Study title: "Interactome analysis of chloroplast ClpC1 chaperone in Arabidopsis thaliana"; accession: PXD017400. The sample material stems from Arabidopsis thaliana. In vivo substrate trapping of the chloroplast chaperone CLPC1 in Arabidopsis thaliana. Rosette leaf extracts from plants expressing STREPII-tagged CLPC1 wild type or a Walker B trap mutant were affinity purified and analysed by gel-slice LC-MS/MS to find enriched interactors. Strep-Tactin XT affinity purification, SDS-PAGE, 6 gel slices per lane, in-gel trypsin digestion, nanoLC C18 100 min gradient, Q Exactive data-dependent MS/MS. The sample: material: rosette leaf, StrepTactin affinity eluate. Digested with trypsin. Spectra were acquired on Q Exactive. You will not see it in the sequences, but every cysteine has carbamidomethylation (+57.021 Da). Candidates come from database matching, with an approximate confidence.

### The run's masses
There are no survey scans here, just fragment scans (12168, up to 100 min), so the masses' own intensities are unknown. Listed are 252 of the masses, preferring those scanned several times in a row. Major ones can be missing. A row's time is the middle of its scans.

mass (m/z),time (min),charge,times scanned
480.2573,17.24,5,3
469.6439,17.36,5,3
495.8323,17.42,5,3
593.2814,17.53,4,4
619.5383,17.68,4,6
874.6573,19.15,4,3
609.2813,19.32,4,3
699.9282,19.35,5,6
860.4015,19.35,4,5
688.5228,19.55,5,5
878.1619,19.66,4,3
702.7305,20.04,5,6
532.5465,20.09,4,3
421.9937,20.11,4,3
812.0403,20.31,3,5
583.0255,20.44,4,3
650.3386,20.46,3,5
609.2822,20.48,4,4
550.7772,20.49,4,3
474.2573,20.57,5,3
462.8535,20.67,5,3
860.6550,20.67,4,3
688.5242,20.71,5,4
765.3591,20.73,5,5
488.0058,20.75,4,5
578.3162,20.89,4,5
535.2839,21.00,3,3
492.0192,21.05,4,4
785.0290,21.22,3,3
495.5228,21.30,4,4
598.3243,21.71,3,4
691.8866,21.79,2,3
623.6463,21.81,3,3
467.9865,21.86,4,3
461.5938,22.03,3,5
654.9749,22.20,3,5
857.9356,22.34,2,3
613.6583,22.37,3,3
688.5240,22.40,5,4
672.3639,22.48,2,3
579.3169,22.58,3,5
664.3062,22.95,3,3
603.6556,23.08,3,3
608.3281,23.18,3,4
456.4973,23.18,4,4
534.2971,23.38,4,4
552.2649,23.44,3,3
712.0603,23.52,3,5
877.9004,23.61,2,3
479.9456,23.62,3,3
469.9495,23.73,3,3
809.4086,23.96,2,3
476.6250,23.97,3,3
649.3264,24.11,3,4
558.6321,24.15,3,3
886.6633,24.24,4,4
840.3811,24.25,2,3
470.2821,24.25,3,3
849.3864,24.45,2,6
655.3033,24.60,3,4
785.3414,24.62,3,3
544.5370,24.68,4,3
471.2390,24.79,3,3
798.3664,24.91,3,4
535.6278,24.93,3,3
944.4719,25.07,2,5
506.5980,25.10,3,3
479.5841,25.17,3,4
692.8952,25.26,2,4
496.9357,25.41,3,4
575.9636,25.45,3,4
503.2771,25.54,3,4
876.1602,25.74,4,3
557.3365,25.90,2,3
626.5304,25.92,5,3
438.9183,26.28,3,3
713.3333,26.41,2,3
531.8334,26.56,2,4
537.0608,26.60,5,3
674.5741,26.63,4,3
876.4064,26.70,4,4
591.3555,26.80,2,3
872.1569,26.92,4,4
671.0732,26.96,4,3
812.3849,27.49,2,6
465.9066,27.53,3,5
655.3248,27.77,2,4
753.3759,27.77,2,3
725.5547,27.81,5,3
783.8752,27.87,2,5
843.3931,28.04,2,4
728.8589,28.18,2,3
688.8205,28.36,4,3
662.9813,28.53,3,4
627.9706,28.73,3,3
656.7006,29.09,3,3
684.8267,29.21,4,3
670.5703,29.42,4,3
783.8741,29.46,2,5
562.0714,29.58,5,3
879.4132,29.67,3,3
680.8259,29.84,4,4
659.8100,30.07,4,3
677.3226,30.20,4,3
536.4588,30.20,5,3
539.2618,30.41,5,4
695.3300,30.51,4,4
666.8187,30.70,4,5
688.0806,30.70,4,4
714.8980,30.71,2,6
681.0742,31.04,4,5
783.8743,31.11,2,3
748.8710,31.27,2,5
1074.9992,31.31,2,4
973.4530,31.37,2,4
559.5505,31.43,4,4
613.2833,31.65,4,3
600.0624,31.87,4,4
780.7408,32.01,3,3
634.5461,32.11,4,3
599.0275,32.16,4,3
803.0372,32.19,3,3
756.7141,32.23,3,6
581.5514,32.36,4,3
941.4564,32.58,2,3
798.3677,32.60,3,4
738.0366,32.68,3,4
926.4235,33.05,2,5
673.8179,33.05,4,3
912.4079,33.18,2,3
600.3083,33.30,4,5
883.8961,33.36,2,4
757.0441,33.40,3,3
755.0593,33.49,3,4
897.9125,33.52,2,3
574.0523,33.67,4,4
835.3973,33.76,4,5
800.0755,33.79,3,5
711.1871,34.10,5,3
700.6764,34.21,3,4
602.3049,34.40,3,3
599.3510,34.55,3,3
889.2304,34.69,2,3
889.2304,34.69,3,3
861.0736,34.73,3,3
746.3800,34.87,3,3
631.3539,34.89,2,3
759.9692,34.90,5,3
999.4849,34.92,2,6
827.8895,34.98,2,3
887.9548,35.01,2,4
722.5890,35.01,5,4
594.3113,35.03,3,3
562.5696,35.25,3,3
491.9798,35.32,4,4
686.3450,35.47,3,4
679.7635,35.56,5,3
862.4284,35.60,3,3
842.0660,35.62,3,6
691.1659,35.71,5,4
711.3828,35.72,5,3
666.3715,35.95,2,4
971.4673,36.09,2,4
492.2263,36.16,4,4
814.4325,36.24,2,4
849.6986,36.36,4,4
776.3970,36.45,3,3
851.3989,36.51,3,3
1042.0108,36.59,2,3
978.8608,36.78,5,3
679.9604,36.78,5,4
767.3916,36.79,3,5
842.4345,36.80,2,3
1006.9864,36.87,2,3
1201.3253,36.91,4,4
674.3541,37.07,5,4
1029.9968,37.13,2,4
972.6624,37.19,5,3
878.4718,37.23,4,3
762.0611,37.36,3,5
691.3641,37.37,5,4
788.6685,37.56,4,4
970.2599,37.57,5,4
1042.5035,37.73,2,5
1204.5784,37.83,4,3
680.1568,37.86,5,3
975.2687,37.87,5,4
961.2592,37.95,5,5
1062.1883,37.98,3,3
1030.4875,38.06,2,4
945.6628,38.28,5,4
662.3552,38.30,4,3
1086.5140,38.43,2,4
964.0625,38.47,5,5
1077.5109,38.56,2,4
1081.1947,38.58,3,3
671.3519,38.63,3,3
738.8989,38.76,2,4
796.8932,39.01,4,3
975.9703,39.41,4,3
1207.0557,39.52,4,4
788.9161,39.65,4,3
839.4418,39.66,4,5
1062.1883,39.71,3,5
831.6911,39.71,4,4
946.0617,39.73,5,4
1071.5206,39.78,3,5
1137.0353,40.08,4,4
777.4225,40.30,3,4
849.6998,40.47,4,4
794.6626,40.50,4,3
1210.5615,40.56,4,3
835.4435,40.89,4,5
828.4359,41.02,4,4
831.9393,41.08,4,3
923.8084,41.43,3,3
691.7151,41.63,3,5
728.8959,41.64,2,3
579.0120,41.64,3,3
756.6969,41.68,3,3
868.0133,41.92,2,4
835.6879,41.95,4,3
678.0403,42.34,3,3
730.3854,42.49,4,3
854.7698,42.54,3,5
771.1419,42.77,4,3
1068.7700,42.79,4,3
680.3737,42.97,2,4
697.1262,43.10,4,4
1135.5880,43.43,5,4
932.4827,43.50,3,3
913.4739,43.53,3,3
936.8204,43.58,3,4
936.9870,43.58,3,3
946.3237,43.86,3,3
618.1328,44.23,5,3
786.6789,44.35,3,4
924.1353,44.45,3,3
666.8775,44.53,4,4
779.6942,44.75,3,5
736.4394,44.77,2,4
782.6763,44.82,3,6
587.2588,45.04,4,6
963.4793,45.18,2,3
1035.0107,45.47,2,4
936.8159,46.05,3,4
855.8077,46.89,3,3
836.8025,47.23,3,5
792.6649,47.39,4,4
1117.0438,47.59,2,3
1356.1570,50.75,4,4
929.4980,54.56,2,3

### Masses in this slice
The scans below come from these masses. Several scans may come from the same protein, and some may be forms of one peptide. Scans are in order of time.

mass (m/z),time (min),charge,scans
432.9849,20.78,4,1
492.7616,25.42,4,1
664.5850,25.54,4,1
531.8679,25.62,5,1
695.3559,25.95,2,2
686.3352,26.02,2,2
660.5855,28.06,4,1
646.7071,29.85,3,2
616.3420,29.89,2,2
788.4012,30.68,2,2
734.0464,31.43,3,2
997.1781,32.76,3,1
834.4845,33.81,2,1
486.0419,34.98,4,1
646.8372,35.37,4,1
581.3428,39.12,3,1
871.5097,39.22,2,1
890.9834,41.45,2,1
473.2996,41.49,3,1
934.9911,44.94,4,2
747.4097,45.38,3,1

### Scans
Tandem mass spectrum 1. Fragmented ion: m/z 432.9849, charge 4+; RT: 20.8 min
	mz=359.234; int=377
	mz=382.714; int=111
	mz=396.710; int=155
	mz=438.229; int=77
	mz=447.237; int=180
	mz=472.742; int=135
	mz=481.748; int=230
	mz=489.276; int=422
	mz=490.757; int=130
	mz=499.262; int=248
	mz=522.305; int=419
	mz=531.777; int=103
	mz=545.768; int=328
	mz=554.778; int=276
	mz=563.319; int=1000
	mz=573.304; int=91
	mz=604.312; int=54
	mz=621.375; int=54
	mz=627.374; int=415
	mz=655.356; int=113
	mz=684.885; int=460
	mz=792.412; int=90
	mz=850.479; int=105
Identified fragments: 522.305 -> y_4, 621.375 -> y_5, 655.356 -> b_7, 792.412 -> b_8, 396.710 -> b_8(2+), 447.237 -> b_9(2+), 490.757 -> b_10(2+), 554.778 -> b_11(2+), 604.312 -> b_12(2+), 438.229 -> b_9-H2O(2+), 481.748 -> b_10-H2O(2+), 545.768 -> b_11-H2O(2+)
Possible identities:
#1 IRVN[Deamidated]GGGHTSQVYAIR, probability 80%

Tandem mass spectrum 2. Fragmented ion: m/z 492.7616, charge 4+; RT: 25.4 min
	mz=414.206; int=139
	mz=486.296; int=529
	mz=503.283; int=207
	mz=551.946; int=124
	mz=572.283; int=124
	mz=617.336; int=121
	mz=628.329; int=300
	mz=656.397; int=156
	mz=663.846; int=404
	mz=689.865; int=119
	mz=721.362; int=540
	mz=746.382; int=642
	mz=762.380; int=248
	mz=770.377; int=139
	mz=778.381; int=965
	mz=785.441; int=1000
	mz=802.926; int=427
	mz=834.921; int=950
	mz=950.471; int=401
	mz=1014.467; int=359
Identified fragments: 617.336 -> y_5, 1014.467 -> y_8, 628.329 -> y_10(2+), 663.846 -> y_11(2+), 721.362 -> y_12(2+), 778.381 -> y_13(2+), 834.921 -> y_14(2+), 950.471 -> y_8-CH4SO, 746.382 -> y_13-CH4SO(2+), 802.926 -> y_14-CH4SO(2+)
Possible identities:
#1 ISVLNDALKSM[Oxidation]YNAEKR, probability 90%

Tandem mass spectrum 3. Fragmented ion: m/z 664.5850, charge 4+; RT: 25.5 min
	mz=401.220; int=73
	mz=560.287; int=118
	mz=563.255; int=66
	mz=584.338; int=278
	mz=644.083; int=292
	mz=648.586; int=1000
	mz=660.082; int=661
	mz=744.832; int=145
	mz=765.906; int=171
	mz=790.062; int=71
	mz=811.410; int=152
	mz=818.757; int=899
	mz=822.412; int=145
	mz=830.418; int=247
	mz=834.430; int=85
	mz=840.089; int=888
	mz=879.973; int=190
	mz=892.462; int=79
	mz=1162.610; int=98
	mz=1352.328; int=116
Identified fragments: 401.220 -> y_3, 584.338 -> y_9(2+), 765.906 -> y_12(2+), 830.418 -> y_13(2+), 879.973 -> y_14(2+), 840.089 -> y_22(3+), 563.255 -> b_11(2+), 744.832 -> b_14(2+), 648.586 -> parent-CH4SO(4+), 660.082 -> parent-H2O(4+)
Possible identities:
#1 HSGRPGGM[Oxidation]TVETFDQLQQRIPER, probability 90%

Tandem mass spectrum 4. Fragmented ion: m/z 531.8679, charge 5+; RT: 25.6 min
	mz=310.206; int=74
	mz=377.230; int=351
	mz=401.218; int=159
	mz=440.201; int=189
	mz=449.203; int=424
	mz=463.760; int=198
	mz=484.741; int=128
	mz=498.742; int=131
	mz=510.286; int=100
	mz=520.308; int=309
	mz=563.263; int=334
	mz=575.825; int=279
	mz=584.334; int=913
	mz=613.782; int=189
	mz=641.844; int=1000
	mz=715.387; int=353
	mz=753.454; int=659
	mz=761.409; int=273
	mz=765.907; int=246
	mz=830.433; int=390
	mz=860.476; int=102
The same neutral mass as scan 3, at another charge and at about the same time. The peaks in common include scan 3's b_11(2+), y_3, y_9(2+), y_12(2+) and y_13(2+).
Identified fragments: 401.218 -> y_3, 463.760 -> y_7(2+), 520.308 -> y_8(2+), 584.334 -> y_9(2+), 641.844 -> y_10(2+), 715.387 -> y_11(2+), 765.907 -> y_12(2+), 830.433 -> y_13(2+), 449.203 -> b_9(2+), 498.742 -> b_10(2+), 563.263 -> b_11(2+), 613.782 -> b_12(2+), 575.825 -> y_9-NH3(2+), 440.201 -> b_9-H2O(2+)
Possible identities:
#1 HSGRPGGM[Oxidation]TVETFDQLQQRIPER, probability 90%

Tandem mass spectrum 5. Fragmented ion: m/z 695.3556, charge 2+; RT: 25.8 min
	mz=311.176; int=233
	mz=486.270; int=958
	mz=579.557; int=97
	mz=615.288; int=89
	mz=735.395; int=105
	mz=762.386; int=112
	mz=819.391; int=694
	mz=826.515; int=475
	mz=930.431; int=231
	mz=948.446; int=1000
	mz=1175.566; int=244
Identified fragments: 486.270 -> y_4, 762.386 -> y_6, 819.391 -> y_7, 948.446 -> y_8, 1175.566 -> y_10, 930.431 -> y_8-H2O, 311.176 -> b_3-H2O
Possible identities:
#1 LTNIEGFEPNQK, probability 90%

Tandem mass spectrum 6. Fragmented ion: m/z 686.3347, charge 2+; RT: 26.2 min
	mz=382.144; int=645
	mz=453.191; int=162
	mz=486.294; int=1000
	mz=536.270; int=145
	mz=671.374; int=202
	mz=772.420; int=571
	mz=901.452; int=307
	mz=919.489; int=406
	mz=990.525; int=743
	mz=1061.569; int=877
Identified fragments: 486.294 -> y_4, 671.374 -> y_6, 772.420 -> y_7, 919.489 -> y_8, 990.525 -> y_9, 1061.569 -> y_10, 382.144 -> b_3
Possible identities:
#1 M[Oxidation]YAAFTGQPLEK, probability 99%

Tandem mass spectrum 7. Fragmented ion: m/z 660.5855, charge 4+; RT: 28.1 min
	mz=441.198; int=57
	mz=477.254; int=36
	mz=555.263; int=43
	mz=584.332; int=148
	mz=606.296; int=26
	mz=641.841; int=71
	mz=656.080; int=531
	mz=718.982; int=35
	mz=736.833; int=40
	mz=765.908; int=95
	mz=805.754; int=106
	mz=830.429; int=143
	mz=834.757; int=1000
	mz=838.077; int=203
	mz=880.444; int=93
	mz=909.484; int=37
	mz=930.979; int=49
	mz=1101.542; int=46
Against scan 4, the neutral mass is about 15.99 Da lighter. The peaks in common include scan 4's y_9(2+), y_10(2+), y_12(2+) and y_13(2+). Shifted by that mass, divided by the ion's charge: that scan's b_9(2+) to 441.198, b_11(2+) to 555.263.
Identified fragments: 584.332 -> y_9(2+), 641.841 -> y_10(2+), 477.254 -> y_11(3+), 765.908 -> y_12(2+), 830.429 -> y_13(2+), 1101.542 -> y_19(2+), 805.754 -> y_21(3+), 834.757 -> y_22(3+), 441.198 -> b_9(2+), 555.263 -> b_11(2+), 736.833 -> b_14(2+), 909.484 -> y_7-NH3, 656.080 -> parent-H2O(4+), 880.444 -> parent(3+)
Possible identities:
#1 HSGRPGGMTVETFDQLQQRIPER, probability 90%

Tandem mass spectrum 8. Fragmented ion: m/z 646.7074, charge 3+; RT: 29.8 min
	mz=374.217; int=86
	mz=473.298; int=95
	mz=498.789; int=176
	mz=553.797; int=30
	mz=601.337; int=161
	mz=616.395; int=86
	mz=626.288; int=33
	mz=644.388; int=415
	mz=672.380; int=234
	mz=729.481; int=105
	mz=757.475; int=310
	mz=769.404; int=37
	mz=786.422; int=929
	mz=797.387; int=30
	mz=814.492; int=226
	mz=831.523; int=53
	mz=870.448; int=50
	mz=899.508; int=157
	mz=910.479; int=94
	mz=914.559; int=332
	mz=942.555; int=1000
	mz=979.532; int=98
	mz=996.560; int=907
Identified fragments: 374.217 -> y_3, 601.337 -> y_5, 672.380 -> y_6, 786.422 -> y_7, 899.508 -> y_8, 996.560 -> y_9, 498.789 -> y_9(2+), 644.388 -> b_5, 757.475 -> b_6, 814.492 -> b_7, 942.555 -> b_8, 769.404 -> y_7-NH3, 979.532 -> y_9-NH3, 616.395 -> a_5, 729.481 -> a_6, 914.559 -> a_8
Possible identities:
#1 NRIIFIGQPINAQVAQR, probability 99%

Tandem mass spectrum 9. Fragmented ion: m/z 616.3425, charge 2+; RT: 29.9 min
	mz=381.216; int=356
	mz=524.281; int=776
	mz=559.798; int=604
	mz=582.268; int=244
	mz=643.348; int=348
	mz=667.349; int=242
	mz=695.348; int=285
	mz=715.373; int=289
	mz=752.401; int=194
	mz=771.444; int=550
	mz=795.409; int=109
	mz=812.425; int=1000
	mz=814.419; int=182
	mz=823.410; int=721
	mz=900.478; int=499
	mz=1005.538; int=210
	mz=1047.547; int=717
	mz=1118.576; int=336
Identified fragments: 381.216 -> y_3, 643.348 -> y_5, 771.444 -> y_6, 900.478 -> y_7, 1047.547 -> y_8, 524.281 -> y_8(2+), 1118.576 -> y_9, 559.798 -> y_9(2+), 752.401 -> b_6
Possible identities:
#1 LAFEKYVFSK, probability 99%

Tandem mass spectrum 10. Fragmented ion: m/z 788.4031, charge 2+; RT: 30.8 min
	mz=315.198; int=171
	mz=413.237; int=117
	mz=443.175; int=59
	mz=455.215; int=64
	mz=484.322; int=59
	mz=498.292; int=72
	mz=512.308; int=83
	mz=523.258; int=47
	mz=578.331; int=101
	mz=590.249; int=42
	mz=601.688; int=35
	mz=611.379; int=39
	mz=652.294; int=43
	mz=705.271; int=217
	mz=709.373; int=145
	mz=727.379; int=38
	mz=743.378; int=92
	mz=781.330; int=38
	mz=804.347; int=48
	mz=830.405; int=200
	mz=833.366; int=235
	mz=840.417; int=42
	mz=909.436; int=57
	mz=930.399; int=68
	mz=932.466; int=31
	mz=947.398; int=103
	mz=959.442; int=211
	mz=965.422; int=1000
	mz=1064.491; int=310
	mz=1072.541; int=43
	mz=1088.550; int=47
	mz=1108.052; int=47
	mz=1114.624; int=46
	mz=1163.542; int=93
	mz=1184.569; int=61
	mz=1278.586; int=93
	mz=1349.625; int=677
Identified fragments: 652.294 -> y_5, 781.330 -> y_6, 965.422 -> y_8, 1064.491 -> y_9, 1278.586 -> y_11, 1349.625 -> y_12, 413.237 -> b_4, 512.308 -> b_5, 611.379 -> b_6, 443.175 -> internal-PSEE, 590.249 -> internal-PSEEF, 705.271 -> internal-PSEEFD
Possible identities:
#1 IIADVVPSEEFDKN, probability 99%

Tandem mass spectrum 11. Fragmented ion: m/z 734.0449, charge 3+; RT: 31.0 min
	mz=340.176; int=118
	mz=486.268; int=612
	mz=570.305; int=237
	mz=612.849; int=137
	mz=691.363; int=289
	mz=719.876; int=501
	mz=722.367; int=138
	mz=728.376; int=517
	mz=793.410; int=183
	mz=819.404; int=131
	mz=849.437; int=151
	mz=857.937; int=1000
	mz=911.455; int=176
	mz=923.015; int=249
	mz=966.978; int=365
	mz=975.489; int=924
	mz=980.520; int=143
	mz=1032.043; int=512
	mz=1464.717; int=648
Identified fragments: 486.268 -> y_4, 819.404 -> y_7, 911.455 -> y_15(2+), 975.489 -> y_16(2+), 1032.043 -> y_17(2+), 570.305 -> b_9(2+), 691.363 -> b_11(2+), 719.876 -> b_12(2+), 793.410 -> b_13(2+), 857.937 -> b_14(2+), 966.978 -> y_16-NH3(2+), 728.376 -> parent-NH3(3+)
Possible identities:
#1 HLQEFRLTNIEGFEPNQK, probability 90%

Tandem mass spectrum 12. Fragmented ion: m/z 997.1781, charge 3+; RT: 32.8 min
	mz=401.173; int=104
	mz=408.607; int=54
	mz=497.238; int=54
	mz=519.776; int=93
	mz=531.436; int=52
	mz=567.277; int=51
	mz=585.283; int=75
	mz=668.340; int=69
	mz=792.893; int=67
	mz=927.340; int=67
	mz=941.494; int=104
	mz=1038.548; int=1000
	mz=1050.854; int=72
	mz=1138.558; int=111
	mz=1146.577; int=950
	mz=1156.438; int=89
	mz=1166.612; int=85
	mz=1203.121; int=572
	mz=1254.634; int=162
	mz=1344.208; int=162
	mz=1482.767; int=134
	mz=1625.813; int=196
Identified fragments: 941.494 -> y_8, 1038.548 -> y_9, 519.776 -> y_9(2+), 1166.612 -> y_10, 1482.767 -> y_13, 1146.577 -> y_21(2+), 1203.121 -> y_22(2+), 401.173 -> b_4, 585.283 -> b_6, 567.277 -> b_6-H2O, 668.340 -> internal-PVTNQQ
Possible identities:
#1 [Acetyl]-SSSPAILPVTNQQAATQSQPPINSHAFR, probability 90%

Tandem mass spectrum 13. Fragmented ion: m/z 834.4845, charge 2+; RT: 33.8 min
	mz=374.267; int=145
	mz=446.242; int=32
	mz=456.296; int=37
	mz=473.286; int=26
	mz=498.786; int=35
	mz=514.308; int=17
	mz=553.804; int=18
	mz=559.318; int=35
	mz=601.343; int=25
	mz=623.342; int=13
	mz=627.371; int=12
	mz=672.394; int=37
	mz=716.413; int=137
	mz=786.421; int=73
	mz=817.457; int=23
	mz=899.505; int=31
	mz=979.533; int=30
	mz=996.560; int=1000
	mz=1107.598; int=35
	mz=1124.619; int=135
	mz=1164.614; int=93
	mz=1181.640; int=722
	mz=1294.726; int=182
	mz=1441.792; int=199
Against scan 8, the neutral mass is about 270.15 Da lighter. Recurring here: that scan's y_5, y_7, y_8, y_9 and y_9(2+).
Identified fragments: 473.286 -> y_4, 601.343 -> y_5, 786.421 -> y_7, 899.505 -> y_8, 996.560 -> y_9, 498.786 -> y_9(2+), 1124.619 -> y_10, 1181.640 -> y_11, 1441.792 -> y_13, 979.533 -> y_9-NH3, 1107.598 -> y_10-NH3, 1164.614 -> y_11-NH3, 446.242 -> internal-FIGQ
Possible identities:
#1 IIFIGQPINAQVAQR, probability 99%

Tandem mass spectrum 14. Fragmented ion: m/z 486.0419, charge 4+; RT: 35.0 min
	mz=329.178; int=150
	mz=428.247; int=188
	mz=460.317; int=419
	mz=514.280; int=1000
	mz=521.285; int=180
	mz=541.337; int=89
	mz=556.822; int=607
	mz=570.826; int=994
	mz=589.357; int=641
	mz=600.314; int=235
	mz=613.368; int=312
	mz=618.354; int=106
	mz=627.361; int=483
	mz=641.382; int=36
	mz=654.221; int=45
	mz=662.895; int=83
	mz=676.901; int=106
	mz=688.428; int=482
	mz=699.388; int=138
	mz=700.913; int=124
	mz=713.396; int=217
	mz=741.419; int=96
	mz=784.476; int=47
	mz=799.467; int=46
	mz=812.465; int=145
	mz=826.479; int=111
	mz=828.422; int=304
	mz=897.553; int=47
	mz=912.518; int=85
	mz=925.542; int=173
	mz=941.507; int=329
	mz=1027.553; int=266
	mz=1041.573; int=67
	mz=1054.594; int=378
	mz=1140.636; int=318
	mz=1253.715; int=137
Identified fragments: 460.317 -> y_4, 589.357 -> y_5, 688.428 -> y_6, 700.913 -> y_12(2+), 329.178 -> b_3, 428.247 -> b_4, 541.337 -> b_5, 912.518 -> b_8, 1027.553 -> b_9, 514.280 -> b_9(2+), 1140.636 -> b_10, 570.826 -> b_10(2+), 1253.715 -> b_11, 627.361 -> b_11(2+), 676.901 -> b_12(2+), 741.419 -> b_13(2+), 784.476 -> y_7-NH3, 897.553 -> y_8-NH3, 641.382 -> y_11-H2O(2+), 618.354 -> b_11-H2O(2+)
Possible identities:
#1 AKEVITNRDILVELLSK, probability 99%

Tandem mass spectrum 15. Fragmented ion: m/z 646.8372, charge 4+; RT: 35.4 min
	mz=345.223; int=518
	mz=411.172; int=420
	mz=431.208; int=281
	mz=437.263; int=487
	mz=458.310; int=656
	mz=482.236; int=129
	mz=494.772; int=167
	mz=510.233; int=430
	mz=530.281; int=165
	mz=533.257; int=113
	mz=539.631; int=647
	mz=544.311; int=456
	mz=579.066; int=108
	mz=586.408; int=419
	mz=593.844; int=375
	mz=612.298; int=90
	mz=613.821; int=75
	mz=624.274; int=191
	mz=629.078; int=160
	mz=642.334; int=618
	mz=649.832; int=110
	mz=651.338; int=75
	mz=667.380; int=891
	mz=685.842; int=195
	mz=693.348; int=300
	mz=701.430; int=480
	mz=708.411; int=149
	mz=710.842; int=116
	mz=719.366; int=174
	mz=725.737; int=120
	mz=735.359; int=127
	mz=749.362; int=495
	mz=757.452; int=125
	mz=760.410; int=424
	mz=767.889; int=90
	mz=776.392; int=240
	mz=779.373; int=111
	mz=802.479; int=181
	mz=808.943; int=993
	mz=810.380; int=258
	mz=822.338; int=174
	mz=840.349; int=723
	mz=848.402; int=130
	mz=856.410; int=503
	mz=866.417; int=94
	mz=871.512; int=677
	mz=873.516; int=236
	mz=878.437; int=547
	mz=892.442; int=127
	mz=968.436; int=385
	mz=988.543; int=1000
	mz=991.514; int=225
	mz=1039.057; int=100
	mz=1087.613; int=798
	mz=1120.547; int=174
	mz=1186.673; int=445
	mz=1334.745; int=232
Identified fragments: 345.223 -> y_3, 458.310 -> y_4, 586.408 -> y_5, 701.430 -> y_6, 802.479 -> y_7, 873.516 -> y_8, 437.263 -> y_8(2+), 988.543 -> y_9, 494.772 -> y_9(2+), 1087.613 -> y_10, 544.311 -> y_10(2+), 1186.673 -> y_11, 593.844 -> y_11(2+), 667.380 -> y_12(2+), 760.410 -> y_13(2+), 808.943 -> y_14(2+), 539.631 -> y_14(3+), 629.078 -> y_22(4+), 510.233 -> b_5, 624.274 -> b_6, 840.349 -> b_8, 968.436 -> b_9, 533.257 -> b_10(2+), 749.362 -> b_13(2+), 856.410 -> b_15(2+), 1120.547 -> b_20(2+), 822.338 -> b_8-H2O, 482.236 -> a_5, 642.334 -> parent-H2O(4+), 431.208 -> internal-PWF
Possible identities:
#1 ASDHVNTDKPWFVVDATDKILGR, probability 99%

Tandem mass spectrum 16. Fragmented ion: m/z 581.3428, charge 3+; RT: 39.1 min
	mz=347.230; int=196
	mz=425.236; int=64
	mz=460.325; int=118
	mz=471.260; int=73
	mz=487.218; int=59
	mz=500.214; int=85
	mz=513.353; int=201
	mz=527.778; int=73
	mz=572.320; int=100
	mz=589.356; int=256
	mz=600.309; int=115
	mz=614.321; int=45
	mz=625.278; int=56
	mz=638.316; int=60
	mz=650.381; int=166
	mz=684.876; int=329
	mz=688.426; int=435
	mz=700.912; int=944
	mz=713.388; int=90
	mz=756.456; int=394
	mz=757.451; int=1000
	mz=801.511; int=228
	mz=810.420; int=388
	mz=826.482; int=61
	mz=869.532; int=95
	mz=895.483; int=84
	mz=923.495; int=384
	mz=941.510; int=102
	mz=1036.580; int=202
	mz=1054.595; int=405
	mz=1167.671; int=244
Compared with scan 14, this peptide measures about 199.13 Da lighter. Recurring here: that scan's y_5, y_6 and y_12(2+). Shifted by that mass, divided by the ion's charge: scan 14's b_8 to 713.388 (b_6 here), b_10 to 941.510 (b_8 here), b_10(2+) to 471.260 (b_8(2+) here), b_11 to 1054.595 (b_9 here).
Identified fragments: 347.230 -> y_3, 589.356 -> y_5, 688.426 -> y_6, 801.511 -> y_7, 650.381 -> y_11(2+), 700.912 -> y_12(2+), 757.451 -> y_13(2+), 713.388 -> b_6, 941.510 -> b_8, 471.260 -> b_8(2+), 1054.595 -> b_9, 425.236 -> b_4-H2O, 810.420 -> b_7-H2O, 923.495 -> b_8-H2O, 1036.580 -> b_9-H2O
Possible identities:
#1 EVITNRDILVELLSK, probability 99%

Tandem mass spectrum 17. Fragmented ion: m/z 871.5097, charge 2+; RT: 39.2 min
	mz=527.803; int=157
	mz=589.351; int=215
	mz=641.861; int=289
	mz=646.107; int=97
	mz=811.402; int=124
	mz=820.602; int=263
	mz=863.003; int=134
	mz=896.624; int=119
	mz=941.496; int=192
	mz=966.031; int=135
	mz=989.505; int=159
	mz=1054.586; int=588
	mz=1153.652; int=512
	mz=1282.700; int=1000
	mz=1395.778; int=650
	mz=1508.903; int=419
The same neutral mass as scan 16, at another charge and at about the same time. The peaks in common include scan 16's b_8, b_9 and y_5.
Identified fragments: 589.351 -> y_5, 941.496 -> b_8, 1054.586 -> b_9, 527.803 -> b_9(2+), 1153.652 -> b_10, 1282.700 -> b_11, 641.861 -> b_11(2+), 1395.778 -> b_12, 811.402 -> b_7-NH3, 863.003 -> parent-NH3(2+)
Possible identities:
#1 EVITNRDILVELLSK, probability 90%

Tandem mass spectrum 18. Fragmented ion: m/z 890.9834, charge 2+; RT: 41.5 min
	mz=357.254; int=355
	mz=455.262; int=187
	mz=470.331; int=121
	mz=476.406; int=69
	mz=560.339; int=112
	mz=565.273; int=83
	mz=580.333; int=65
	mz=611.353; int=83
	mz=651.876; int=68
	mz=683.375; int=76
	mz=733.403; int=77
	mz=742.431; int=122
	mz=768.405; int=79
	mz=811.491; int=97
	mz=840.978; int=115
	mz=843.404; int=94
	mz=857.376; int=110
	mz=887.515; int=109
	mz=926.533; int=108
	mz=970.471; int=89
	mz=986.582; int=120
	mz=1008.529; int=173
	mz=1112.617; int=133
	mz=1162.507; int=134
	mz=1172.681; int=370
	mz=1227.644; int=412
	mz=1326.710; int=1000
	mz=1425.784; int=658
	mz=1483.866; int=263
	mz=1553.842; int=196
Identified fragments: 357.254 -> y_3, 470.331 -> y_4, 926.533 -> y_8, 1112.617 -> y_9, 1227.644 -> y_10, 1326.710 -> y_11, 1425.784 -> y_12, 1553.842 -> y_13, 455.262 -> b_4, 970.471 -> b_8, 768.405 -> y_13-H2O(2+)
Possible identities:
#1 NLQVVDWDNNLLPLK, probability 99%

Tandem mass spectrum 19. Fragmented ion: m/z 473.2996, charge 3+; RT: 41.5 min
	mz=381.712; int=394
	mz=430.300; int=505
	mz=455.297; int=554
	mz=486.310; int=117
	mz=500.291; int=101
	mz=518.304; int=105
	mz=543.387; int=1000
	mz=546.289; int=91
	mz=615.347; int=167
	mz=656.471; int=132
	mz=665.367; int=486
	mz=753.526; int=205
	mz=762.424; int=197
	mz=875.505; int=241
Identified fragments: 430.300 -> y_4, 543.387 -> y_5, 656.471 -> y_6, 753.526 -> y_7, 665.367 -> b_5, 762.424 -> b_6, 381.712 -> b_6(2+), 875.505 -> b_7
Possible identities:
#1 FKIFEPILLLGK, probability 90%

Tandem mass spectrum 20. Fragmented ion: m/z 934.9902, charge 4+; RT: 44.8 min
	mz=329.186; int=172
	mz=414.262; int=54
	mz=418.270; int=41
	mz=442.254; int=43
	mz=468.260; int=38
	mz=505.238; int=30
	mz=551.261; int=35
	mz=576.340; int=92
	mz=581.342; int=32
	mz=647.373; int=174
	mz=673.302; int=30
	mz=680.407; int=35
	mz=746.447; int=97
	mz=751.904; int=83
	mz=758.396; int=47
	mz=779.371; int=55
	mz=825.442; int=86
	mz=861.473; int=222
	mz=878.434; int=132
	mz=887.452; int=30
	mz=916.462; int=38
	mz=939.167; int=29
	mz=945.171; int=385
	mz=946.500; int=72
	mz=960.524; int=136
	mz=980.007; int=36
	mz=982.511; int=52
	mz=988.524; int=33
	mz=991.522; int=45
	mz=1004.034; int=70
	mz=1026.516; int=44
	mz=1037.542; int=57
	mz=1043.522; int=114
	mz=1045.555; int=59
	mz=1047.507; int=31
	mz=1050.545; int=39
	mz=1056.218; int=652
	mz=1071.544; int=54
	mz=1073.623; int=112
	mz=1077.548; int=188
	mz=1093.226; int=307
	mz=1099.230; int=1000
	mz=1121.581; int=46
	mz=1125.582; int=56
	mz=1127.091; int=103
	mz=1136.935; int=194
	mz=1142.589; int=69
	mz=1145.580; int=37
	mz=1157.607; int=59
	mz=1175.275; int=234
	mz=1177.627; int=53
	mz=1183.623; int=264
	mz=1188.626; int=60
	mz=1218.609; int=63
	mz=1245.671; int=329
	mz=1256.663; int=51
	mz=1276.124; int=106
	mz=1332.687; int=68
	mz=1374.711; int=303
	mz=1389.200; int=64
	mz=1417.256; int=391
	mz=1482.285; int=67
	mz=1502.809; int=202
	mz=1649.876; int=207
Identified fragments: 418.270 -> y_4, 576.340 -> y_6, 647.373 -> y_7, 746.447 -> y_8, 861.473 -> y_9, 960.524 -> y_10, 1073.623 -> y_11, 1188.626 -> y_12, 1245.671 -> y_13, 1374.711 -> y_14, 1502.809 -> y_15, 751.904 -> y_15(2+), 1649.876 -> y_16, 825.442 -> y_16(2+), 946.500 -> y_18(2+), 1004.034 -> y_19(2+), 1077.548 -> y_20(2+), 1127.091 -> y_21(2+), 1183.623 -> y_22(2+), 1417.256 -> y_26(2+), 945.171 -> y_26(3+), 1056.218 -> y_29(3+), 1099.230 -> y_30(3+), 1136.935 -> y_31(3+), 329.186 -> b_3, 1332.687 -> b_23(2+), 1389.200 -> b_24(2+), 468.260 -> internal-PNQK, 581.342 -> internal-PNQKL, 680.407 -> internal-PNQKLV
Possible identities:
#1 LTNIEGFEPNQKLVFDEIFKEGDLVDVAGTTIGK, probability 99%

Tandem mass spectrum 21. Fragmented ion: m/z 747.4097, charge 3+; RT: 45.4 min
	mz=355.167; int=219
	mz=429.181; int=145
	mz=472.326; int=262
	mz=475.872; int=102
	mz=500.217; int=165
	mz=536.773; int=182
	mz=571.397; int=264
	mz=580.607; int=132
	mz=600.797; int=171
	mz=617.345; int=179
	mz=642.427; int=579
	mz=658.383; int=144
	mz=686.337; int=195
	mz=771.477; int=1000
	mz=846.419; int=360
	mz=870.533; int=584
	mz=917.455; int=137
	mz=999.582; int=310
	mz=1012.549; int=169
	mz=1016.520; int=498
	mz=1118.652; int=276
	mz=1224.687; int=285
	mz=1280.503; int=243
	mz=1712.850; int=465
Identified fragments: 472.326 -> y_4, 571.397 -> y_5, 642.427 -> y_6, 771.477 -> y_7, 870.533 -> y_8, 999.582 -> y_9, 1224.687 -> y_11, 1016.520 -> b_9
Possible identities:
#1 VAPAYHLYTPQEVEAVIARL, probability 90%

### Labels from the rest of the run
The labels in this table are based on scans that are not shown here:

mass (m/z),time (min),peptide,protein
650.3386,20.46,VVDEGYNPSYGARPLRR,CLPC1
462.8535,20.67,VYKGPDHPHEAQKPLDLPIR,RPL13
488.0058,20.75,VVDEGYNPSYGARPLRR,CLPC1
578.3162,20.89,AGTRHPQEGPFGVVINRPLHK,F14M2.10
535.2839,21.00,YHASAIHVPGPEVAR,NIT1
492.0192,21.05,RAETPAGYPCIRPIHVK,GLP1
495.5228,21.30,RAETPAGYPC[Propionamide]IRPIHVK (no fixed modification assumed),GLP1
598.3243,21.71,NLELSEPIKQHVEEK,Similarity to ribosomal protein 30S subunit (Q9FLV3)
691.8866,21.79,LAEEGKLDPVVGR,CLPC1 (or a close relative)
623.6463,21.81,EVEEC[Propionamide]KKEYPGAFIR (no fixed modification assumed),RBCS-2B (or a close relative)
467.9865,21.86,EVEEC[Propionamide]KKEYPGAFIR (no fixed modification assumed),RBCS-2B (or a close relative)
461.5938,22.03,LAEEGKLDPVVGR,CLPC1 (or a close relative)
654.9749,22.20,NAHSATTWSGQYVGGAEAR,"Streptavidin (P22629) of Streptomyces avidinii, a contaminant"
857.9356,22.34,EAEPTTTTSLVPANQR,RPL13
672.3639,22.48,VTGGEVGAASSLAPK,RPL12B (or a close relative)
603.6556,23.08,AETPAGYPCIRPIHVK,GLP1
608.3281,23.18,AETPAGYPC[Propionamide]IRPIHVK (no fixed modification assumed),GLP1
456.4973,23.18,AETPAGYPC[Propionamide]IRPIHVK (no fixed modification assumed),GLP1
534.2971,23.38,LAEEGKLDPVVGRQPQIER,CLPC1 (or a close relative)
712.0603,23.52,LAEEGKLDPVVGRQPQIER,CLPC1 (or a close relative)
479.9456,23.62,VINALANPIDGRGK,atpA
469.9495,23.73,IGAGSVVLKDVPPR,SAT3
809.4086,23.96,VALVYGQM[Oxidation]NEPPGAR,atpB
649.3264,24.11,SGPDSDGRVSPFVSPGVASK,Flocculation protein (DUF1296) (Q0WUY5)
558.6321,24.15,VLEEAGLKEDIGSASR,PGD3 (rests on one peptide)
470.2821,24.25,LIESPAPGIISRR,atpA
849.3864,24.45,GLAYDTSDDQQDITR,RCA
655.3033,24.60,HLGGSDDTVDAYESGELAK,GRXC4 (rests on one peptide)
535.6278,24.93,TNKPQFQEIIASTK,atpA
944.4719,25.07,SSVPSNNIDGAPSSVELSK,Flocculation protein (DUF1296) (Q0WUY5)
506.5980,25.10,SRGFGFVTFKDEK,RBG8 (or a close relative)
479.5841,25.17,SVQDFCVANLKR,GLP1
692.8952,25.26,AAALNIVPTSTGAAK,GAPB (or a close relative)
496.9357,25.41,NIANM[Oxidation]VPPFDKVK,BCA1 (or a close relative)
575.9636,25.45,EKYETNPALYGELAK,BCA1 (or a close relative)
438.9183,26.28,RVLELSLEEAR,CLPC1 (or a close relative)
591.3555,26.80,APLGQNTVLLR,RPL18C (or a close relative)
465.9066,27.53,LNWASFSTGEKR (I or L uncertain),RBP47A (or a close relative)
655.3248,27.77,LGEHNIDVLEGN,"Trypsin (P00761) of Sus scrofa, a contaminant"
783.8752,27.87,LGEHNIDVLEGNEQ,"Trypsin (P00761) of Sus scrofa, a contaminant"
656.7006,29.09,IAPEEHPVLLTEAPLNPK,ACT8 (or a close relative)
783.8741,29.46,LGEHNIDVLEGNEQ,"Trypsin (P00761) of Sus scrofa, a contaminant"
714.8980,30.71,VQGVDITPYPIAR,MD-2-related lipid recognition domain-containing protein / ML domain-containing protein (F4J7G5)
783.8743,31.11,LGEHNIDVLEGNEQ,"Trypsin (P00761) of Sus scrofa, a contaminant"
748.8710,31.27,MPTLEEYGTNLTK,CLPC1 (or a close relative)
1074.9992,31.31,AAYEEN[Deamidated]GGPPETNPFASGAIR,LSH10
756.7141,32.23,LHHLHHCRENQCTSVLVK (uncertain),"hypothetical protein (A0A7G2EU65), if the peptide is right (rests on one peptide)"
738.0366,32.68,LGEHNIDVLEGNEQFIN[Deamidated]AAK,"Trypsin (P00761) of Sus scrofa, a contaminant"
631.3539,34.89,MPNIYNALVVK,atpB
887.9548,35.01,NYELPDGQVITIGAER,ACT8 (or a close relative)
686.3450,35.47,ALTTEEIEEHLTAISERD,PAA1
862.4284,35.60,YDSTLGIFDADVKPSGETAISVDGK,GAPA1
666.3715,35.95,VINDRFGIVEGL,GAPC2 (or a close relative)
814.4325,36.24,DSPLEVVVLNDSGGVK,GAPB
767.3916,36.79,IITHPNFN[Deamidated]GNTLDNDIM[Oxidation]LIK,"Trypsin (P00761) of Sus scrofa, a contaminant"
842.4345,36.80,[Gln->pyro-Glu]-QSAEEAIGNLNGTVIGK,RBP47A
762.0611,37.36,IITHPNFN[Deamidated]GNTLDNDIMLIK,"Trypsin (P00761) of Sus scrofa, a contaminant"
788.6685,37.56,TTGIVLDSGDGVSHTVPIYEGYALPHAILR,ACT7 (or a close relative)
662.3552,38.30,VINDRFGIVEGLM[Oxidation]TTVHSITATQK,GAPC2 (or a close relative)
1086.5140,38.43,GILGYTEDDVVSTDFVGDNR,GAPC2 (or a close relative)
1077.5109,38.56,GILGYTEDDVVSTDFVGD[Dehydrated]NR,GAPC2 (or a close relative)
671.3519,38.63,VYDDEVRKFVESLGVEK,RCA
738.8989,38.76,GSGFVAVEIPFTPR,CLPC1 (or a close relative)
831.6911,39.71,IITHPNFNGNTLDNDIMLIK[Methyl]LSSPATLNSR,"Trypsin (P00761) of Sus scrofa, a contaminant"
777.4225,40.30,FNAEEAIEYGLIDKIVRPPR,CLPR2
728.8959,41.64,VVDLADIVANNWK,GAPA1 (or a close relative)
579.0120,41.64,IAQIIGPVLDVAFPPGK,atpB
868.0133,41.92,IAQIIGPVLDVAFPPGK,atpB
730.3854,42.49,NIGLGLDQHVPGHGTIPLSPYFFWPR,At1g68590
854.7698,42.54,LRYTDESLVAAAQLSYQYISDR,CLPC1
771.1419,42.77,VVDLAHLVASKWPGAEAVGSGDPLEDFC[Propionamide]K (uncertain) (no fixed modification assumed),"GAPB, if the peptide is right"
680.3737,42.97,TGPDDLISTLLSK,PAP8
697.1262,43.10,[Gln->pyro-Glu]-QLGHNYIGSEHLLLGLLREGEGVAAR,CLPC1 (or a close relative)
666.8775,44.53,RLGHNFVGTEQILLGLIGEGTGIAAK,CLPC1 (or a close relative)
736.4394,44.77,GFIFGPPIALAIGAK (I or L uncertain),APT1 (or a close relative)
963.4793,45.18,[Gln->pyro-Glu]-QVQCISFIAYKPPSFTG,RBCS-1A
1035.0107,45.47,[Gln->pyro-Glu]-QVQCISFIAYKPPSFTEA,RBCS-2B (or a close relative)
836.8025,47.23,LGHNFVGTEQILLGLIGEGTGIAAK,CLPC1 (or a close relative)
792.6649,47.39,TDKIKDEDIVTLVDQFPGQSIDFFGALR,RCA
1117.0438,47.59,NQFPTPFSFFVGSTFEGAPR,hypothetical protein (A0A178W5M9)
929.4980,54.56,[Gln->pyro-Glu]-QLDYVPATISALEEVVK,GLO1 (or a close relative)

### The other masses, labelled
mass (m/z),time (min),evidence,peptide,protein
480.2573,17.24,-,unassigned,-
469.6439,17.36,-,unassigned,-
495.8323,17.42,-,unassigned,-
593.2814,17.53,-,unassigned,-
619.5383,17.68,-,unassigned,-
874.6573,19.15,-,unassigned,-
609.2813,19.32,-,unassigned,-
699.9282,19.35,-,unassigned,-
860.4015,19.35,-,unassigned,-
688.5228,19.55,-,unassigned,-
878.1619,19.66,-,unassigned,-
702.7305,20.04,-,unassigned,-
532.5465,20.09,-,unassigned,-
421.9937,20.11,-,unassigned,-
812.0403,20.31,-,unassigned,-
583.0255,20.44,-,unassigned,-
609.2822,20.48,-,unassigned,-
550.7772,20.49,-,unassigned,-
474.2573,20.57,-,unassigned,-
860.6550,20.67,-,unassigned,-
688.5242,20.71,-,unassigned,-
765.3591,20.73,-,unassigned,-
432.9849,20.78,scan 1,IRVN[Deamidated]GGGHTSQVYAIR (uncertain),"RPS16A (or a close relative), if the peptide is right"
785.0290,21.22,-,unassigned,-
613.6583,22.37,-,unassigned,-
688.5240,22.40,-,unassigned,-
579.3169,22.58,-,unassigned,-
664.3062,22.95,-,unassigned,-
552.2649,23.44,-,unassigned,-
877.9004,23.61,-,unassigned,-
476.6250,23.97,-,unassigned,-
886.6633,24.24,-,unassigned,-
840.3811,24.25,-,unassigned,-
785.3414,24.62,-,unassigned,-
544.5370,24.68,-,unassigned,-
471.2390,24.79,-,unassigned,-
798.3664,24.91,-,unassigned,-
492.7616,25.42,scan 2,ISVLNDALKSM[Oxidation]YNAEKR,RPS15AA
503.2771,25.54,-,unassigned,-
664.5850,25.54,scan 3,HSGRPGGM[Oxidation]TVETFDQLQQRIPER,RPL13
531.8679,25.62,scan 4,HSGRPGGM[Oxidation]TVETFDQLQQRIPER,RPL13
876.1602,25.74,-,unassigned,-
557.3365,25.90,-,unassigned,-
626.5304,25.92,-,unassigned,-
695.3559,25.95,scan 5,LTNIEGFEPNQK,RPL3A
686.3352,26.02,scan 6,M[Oxidation]YAAFTGQPLEK,CLPP6
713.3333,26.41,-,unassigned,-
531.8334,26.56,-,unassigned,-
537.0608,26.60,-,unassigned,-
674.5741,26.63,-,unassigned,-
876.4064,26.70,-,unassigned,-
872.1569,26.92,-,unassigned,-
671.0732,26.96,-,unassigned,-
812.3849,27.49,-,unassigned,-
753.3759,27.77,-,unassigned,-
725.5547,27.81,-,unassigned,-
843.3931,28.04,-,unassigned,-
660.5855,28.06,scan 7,HSGRPGGMTVETFDQLQQRIPER,RPL13
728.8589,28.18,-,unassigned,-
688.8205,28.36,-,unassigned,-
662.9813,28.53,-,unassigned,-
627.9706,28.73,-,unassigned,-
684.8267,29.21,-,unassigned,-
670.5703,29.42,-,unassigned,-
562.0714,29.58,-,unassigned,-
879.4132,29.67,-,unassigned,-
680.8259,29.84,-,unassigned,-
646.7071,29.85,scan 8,NRIIFIGQPINAQVAQR,CLPP6
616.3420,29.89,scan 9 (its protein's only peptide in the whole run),LAFEKYVFSK,At4g08520 (rests on one peptide)
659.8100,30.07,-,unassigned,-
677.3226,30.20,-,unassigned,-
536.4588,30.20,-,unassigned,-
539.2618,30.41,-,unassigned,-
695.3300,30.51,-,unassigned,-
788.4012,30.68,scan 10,IIADVVPSEEFDKN,CLPR3
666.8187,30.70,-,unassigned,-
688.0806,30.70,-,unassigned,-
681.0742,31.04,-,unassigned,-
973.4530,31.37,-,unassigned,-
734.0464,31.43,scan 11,HLQEFRLTNIEGFEPNQK,RPL3A
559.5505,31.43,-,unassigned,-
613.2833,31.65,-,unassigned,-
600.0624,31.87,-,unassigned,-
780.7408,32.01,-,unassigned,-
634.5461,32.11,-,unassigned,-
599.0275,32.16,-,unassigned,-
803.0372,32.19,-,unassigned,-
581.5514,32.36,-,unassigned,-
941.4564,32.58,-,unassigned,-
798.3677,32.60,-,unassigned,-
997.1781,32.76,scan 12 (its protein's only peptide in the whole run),[Acetyl]-SSSPAILPVTNQQAATQSQPPINSHAFR,PRA1B2 (rests on one peptide)
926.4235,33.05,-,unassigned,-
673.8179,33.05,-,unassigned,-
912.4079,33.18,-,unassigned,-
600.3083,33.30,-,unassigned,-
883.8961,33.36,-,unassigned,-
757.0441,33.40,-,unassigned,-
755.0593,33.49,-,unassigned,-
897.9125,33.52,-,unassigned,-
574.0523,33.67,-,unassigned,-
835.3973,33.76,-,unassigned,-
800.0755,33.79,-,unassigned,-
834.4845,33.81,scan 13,IIFIGQPINAQVAQR,CLPP6
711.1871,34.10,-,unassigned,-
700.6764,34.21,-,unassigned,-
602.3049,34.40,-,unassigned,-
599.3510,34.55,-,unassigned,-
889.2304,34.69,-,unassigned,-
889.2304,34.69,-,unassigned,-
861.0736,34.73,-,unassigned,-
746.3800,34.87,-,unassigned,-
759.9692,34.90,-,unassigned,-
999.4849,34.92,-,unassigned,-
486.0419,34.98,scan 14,AKEVITNRDILVELLSK,CLPR3
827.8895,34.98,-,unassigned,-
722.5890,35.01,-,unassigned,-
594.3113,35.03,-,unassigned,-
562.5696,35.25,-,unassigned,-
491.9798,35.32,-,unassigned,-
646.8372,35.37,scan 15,ASDHVNTDKPWFVVDATDKILGR,RPL13
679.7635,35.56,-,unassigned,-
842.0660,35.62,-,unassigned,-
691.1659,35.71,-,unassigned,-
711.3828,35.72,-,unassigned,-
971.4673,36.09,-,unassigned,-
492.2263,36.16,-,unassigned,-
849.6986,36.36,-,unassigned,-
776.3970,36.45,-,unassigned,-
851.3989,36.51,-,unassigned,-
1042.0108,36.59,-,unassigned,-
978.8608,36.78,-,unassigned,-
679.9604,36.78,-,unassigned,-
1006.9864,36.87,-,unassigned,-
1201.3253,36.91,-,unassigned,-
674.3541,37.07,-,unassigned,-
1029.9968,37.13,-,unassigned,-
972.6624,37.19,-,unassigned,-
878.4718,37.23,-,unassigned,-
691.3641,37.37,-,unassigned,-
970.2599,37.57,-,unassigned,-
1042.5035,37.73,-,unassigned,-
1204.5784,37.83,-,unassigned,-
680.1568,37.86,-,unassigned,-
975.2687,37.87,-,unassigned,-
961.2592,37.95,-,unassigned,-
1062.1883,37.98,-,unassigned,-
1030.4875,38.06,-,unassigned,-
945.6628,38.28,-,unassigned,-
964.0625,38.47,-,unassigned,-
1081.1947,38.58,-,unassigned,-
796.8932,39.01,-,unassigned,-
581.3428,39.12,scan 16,EVITNRDILVELLSK,CLPR3
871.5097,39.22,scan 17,EVITNRDILVELLSK,CLPR3
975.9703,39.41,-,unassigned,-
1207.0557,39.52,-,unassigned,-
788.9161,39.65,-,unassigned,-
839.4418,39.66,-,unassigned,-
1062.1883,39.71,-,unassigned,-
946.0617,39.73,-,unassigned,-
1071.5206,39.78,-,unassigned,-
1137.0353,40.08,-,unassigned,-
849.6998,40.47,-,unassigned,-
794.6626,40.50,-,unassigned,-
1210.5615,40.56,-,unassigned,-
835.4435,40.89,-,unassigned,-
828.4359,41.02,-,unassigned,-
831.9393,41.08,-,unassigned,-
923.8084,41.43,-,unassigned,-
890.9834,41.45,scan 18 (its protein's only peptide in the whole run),NLQVVDWDNNLLPLK,Neprosin PEP catalytic domain-containing protein (A0A178UBH7) (rests on one peptide)
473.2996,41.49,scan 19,FKIFEPILLLGK,RPS16A
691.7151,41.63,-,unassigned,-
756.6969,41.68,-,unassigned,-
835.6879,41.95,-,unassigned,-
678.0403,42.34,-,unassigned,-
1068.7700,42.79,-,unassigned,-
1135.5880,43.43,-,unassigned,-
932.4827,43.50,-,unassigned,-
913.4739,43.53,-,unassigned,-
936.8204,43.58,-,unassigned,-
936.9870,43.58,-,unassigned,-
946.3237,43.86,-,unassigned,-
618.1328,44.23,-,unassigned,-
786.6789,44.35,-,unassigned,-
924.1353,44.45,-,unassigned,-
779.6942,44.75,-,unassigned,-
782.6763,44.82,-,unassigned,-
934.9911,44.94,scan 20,LTNIEGFEPNQKLVFDEIFKEGDLVDVAGTTIGK,RPL3A
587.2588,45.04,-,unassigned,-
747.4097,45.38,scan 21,VAPAYHLYTPQEVEAVIARL,PAE1
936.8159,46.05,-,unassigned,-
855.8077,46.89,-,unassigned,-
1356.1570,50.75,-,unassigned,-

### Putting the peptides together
- Scans 3, 4, 7 and 15: 2 peptides of Large ribosomal subunit protein uL13c (RPL13, Q9SYL9). These scans cover residues 95-117 and 167-189 of its 241 residues.
- Scans 5, 11 and 20: 3 peptides of Large ribosomal subunit protein uL3c (RPL3A, Q9SKX4). These scans cover residues 133-172 of its 271 residues.
- Scans 6, 8 and 13: 3 peptides of ATP-dependent Clp protease proteolytic subunit 6, chloroplastic (CLPP6, Q9SAA2). These scans cover residues 104-120 and 230-241 of its 271 residues.
- Scans 10, 14, 16 and 17: 3 peptides of ATP-dependent Clp protease proteolytic subunit-related protein 3, chloroplastic (CLPR3, Q8L770). These scans cover residues 253-269 and 310-323 of its 330 residues.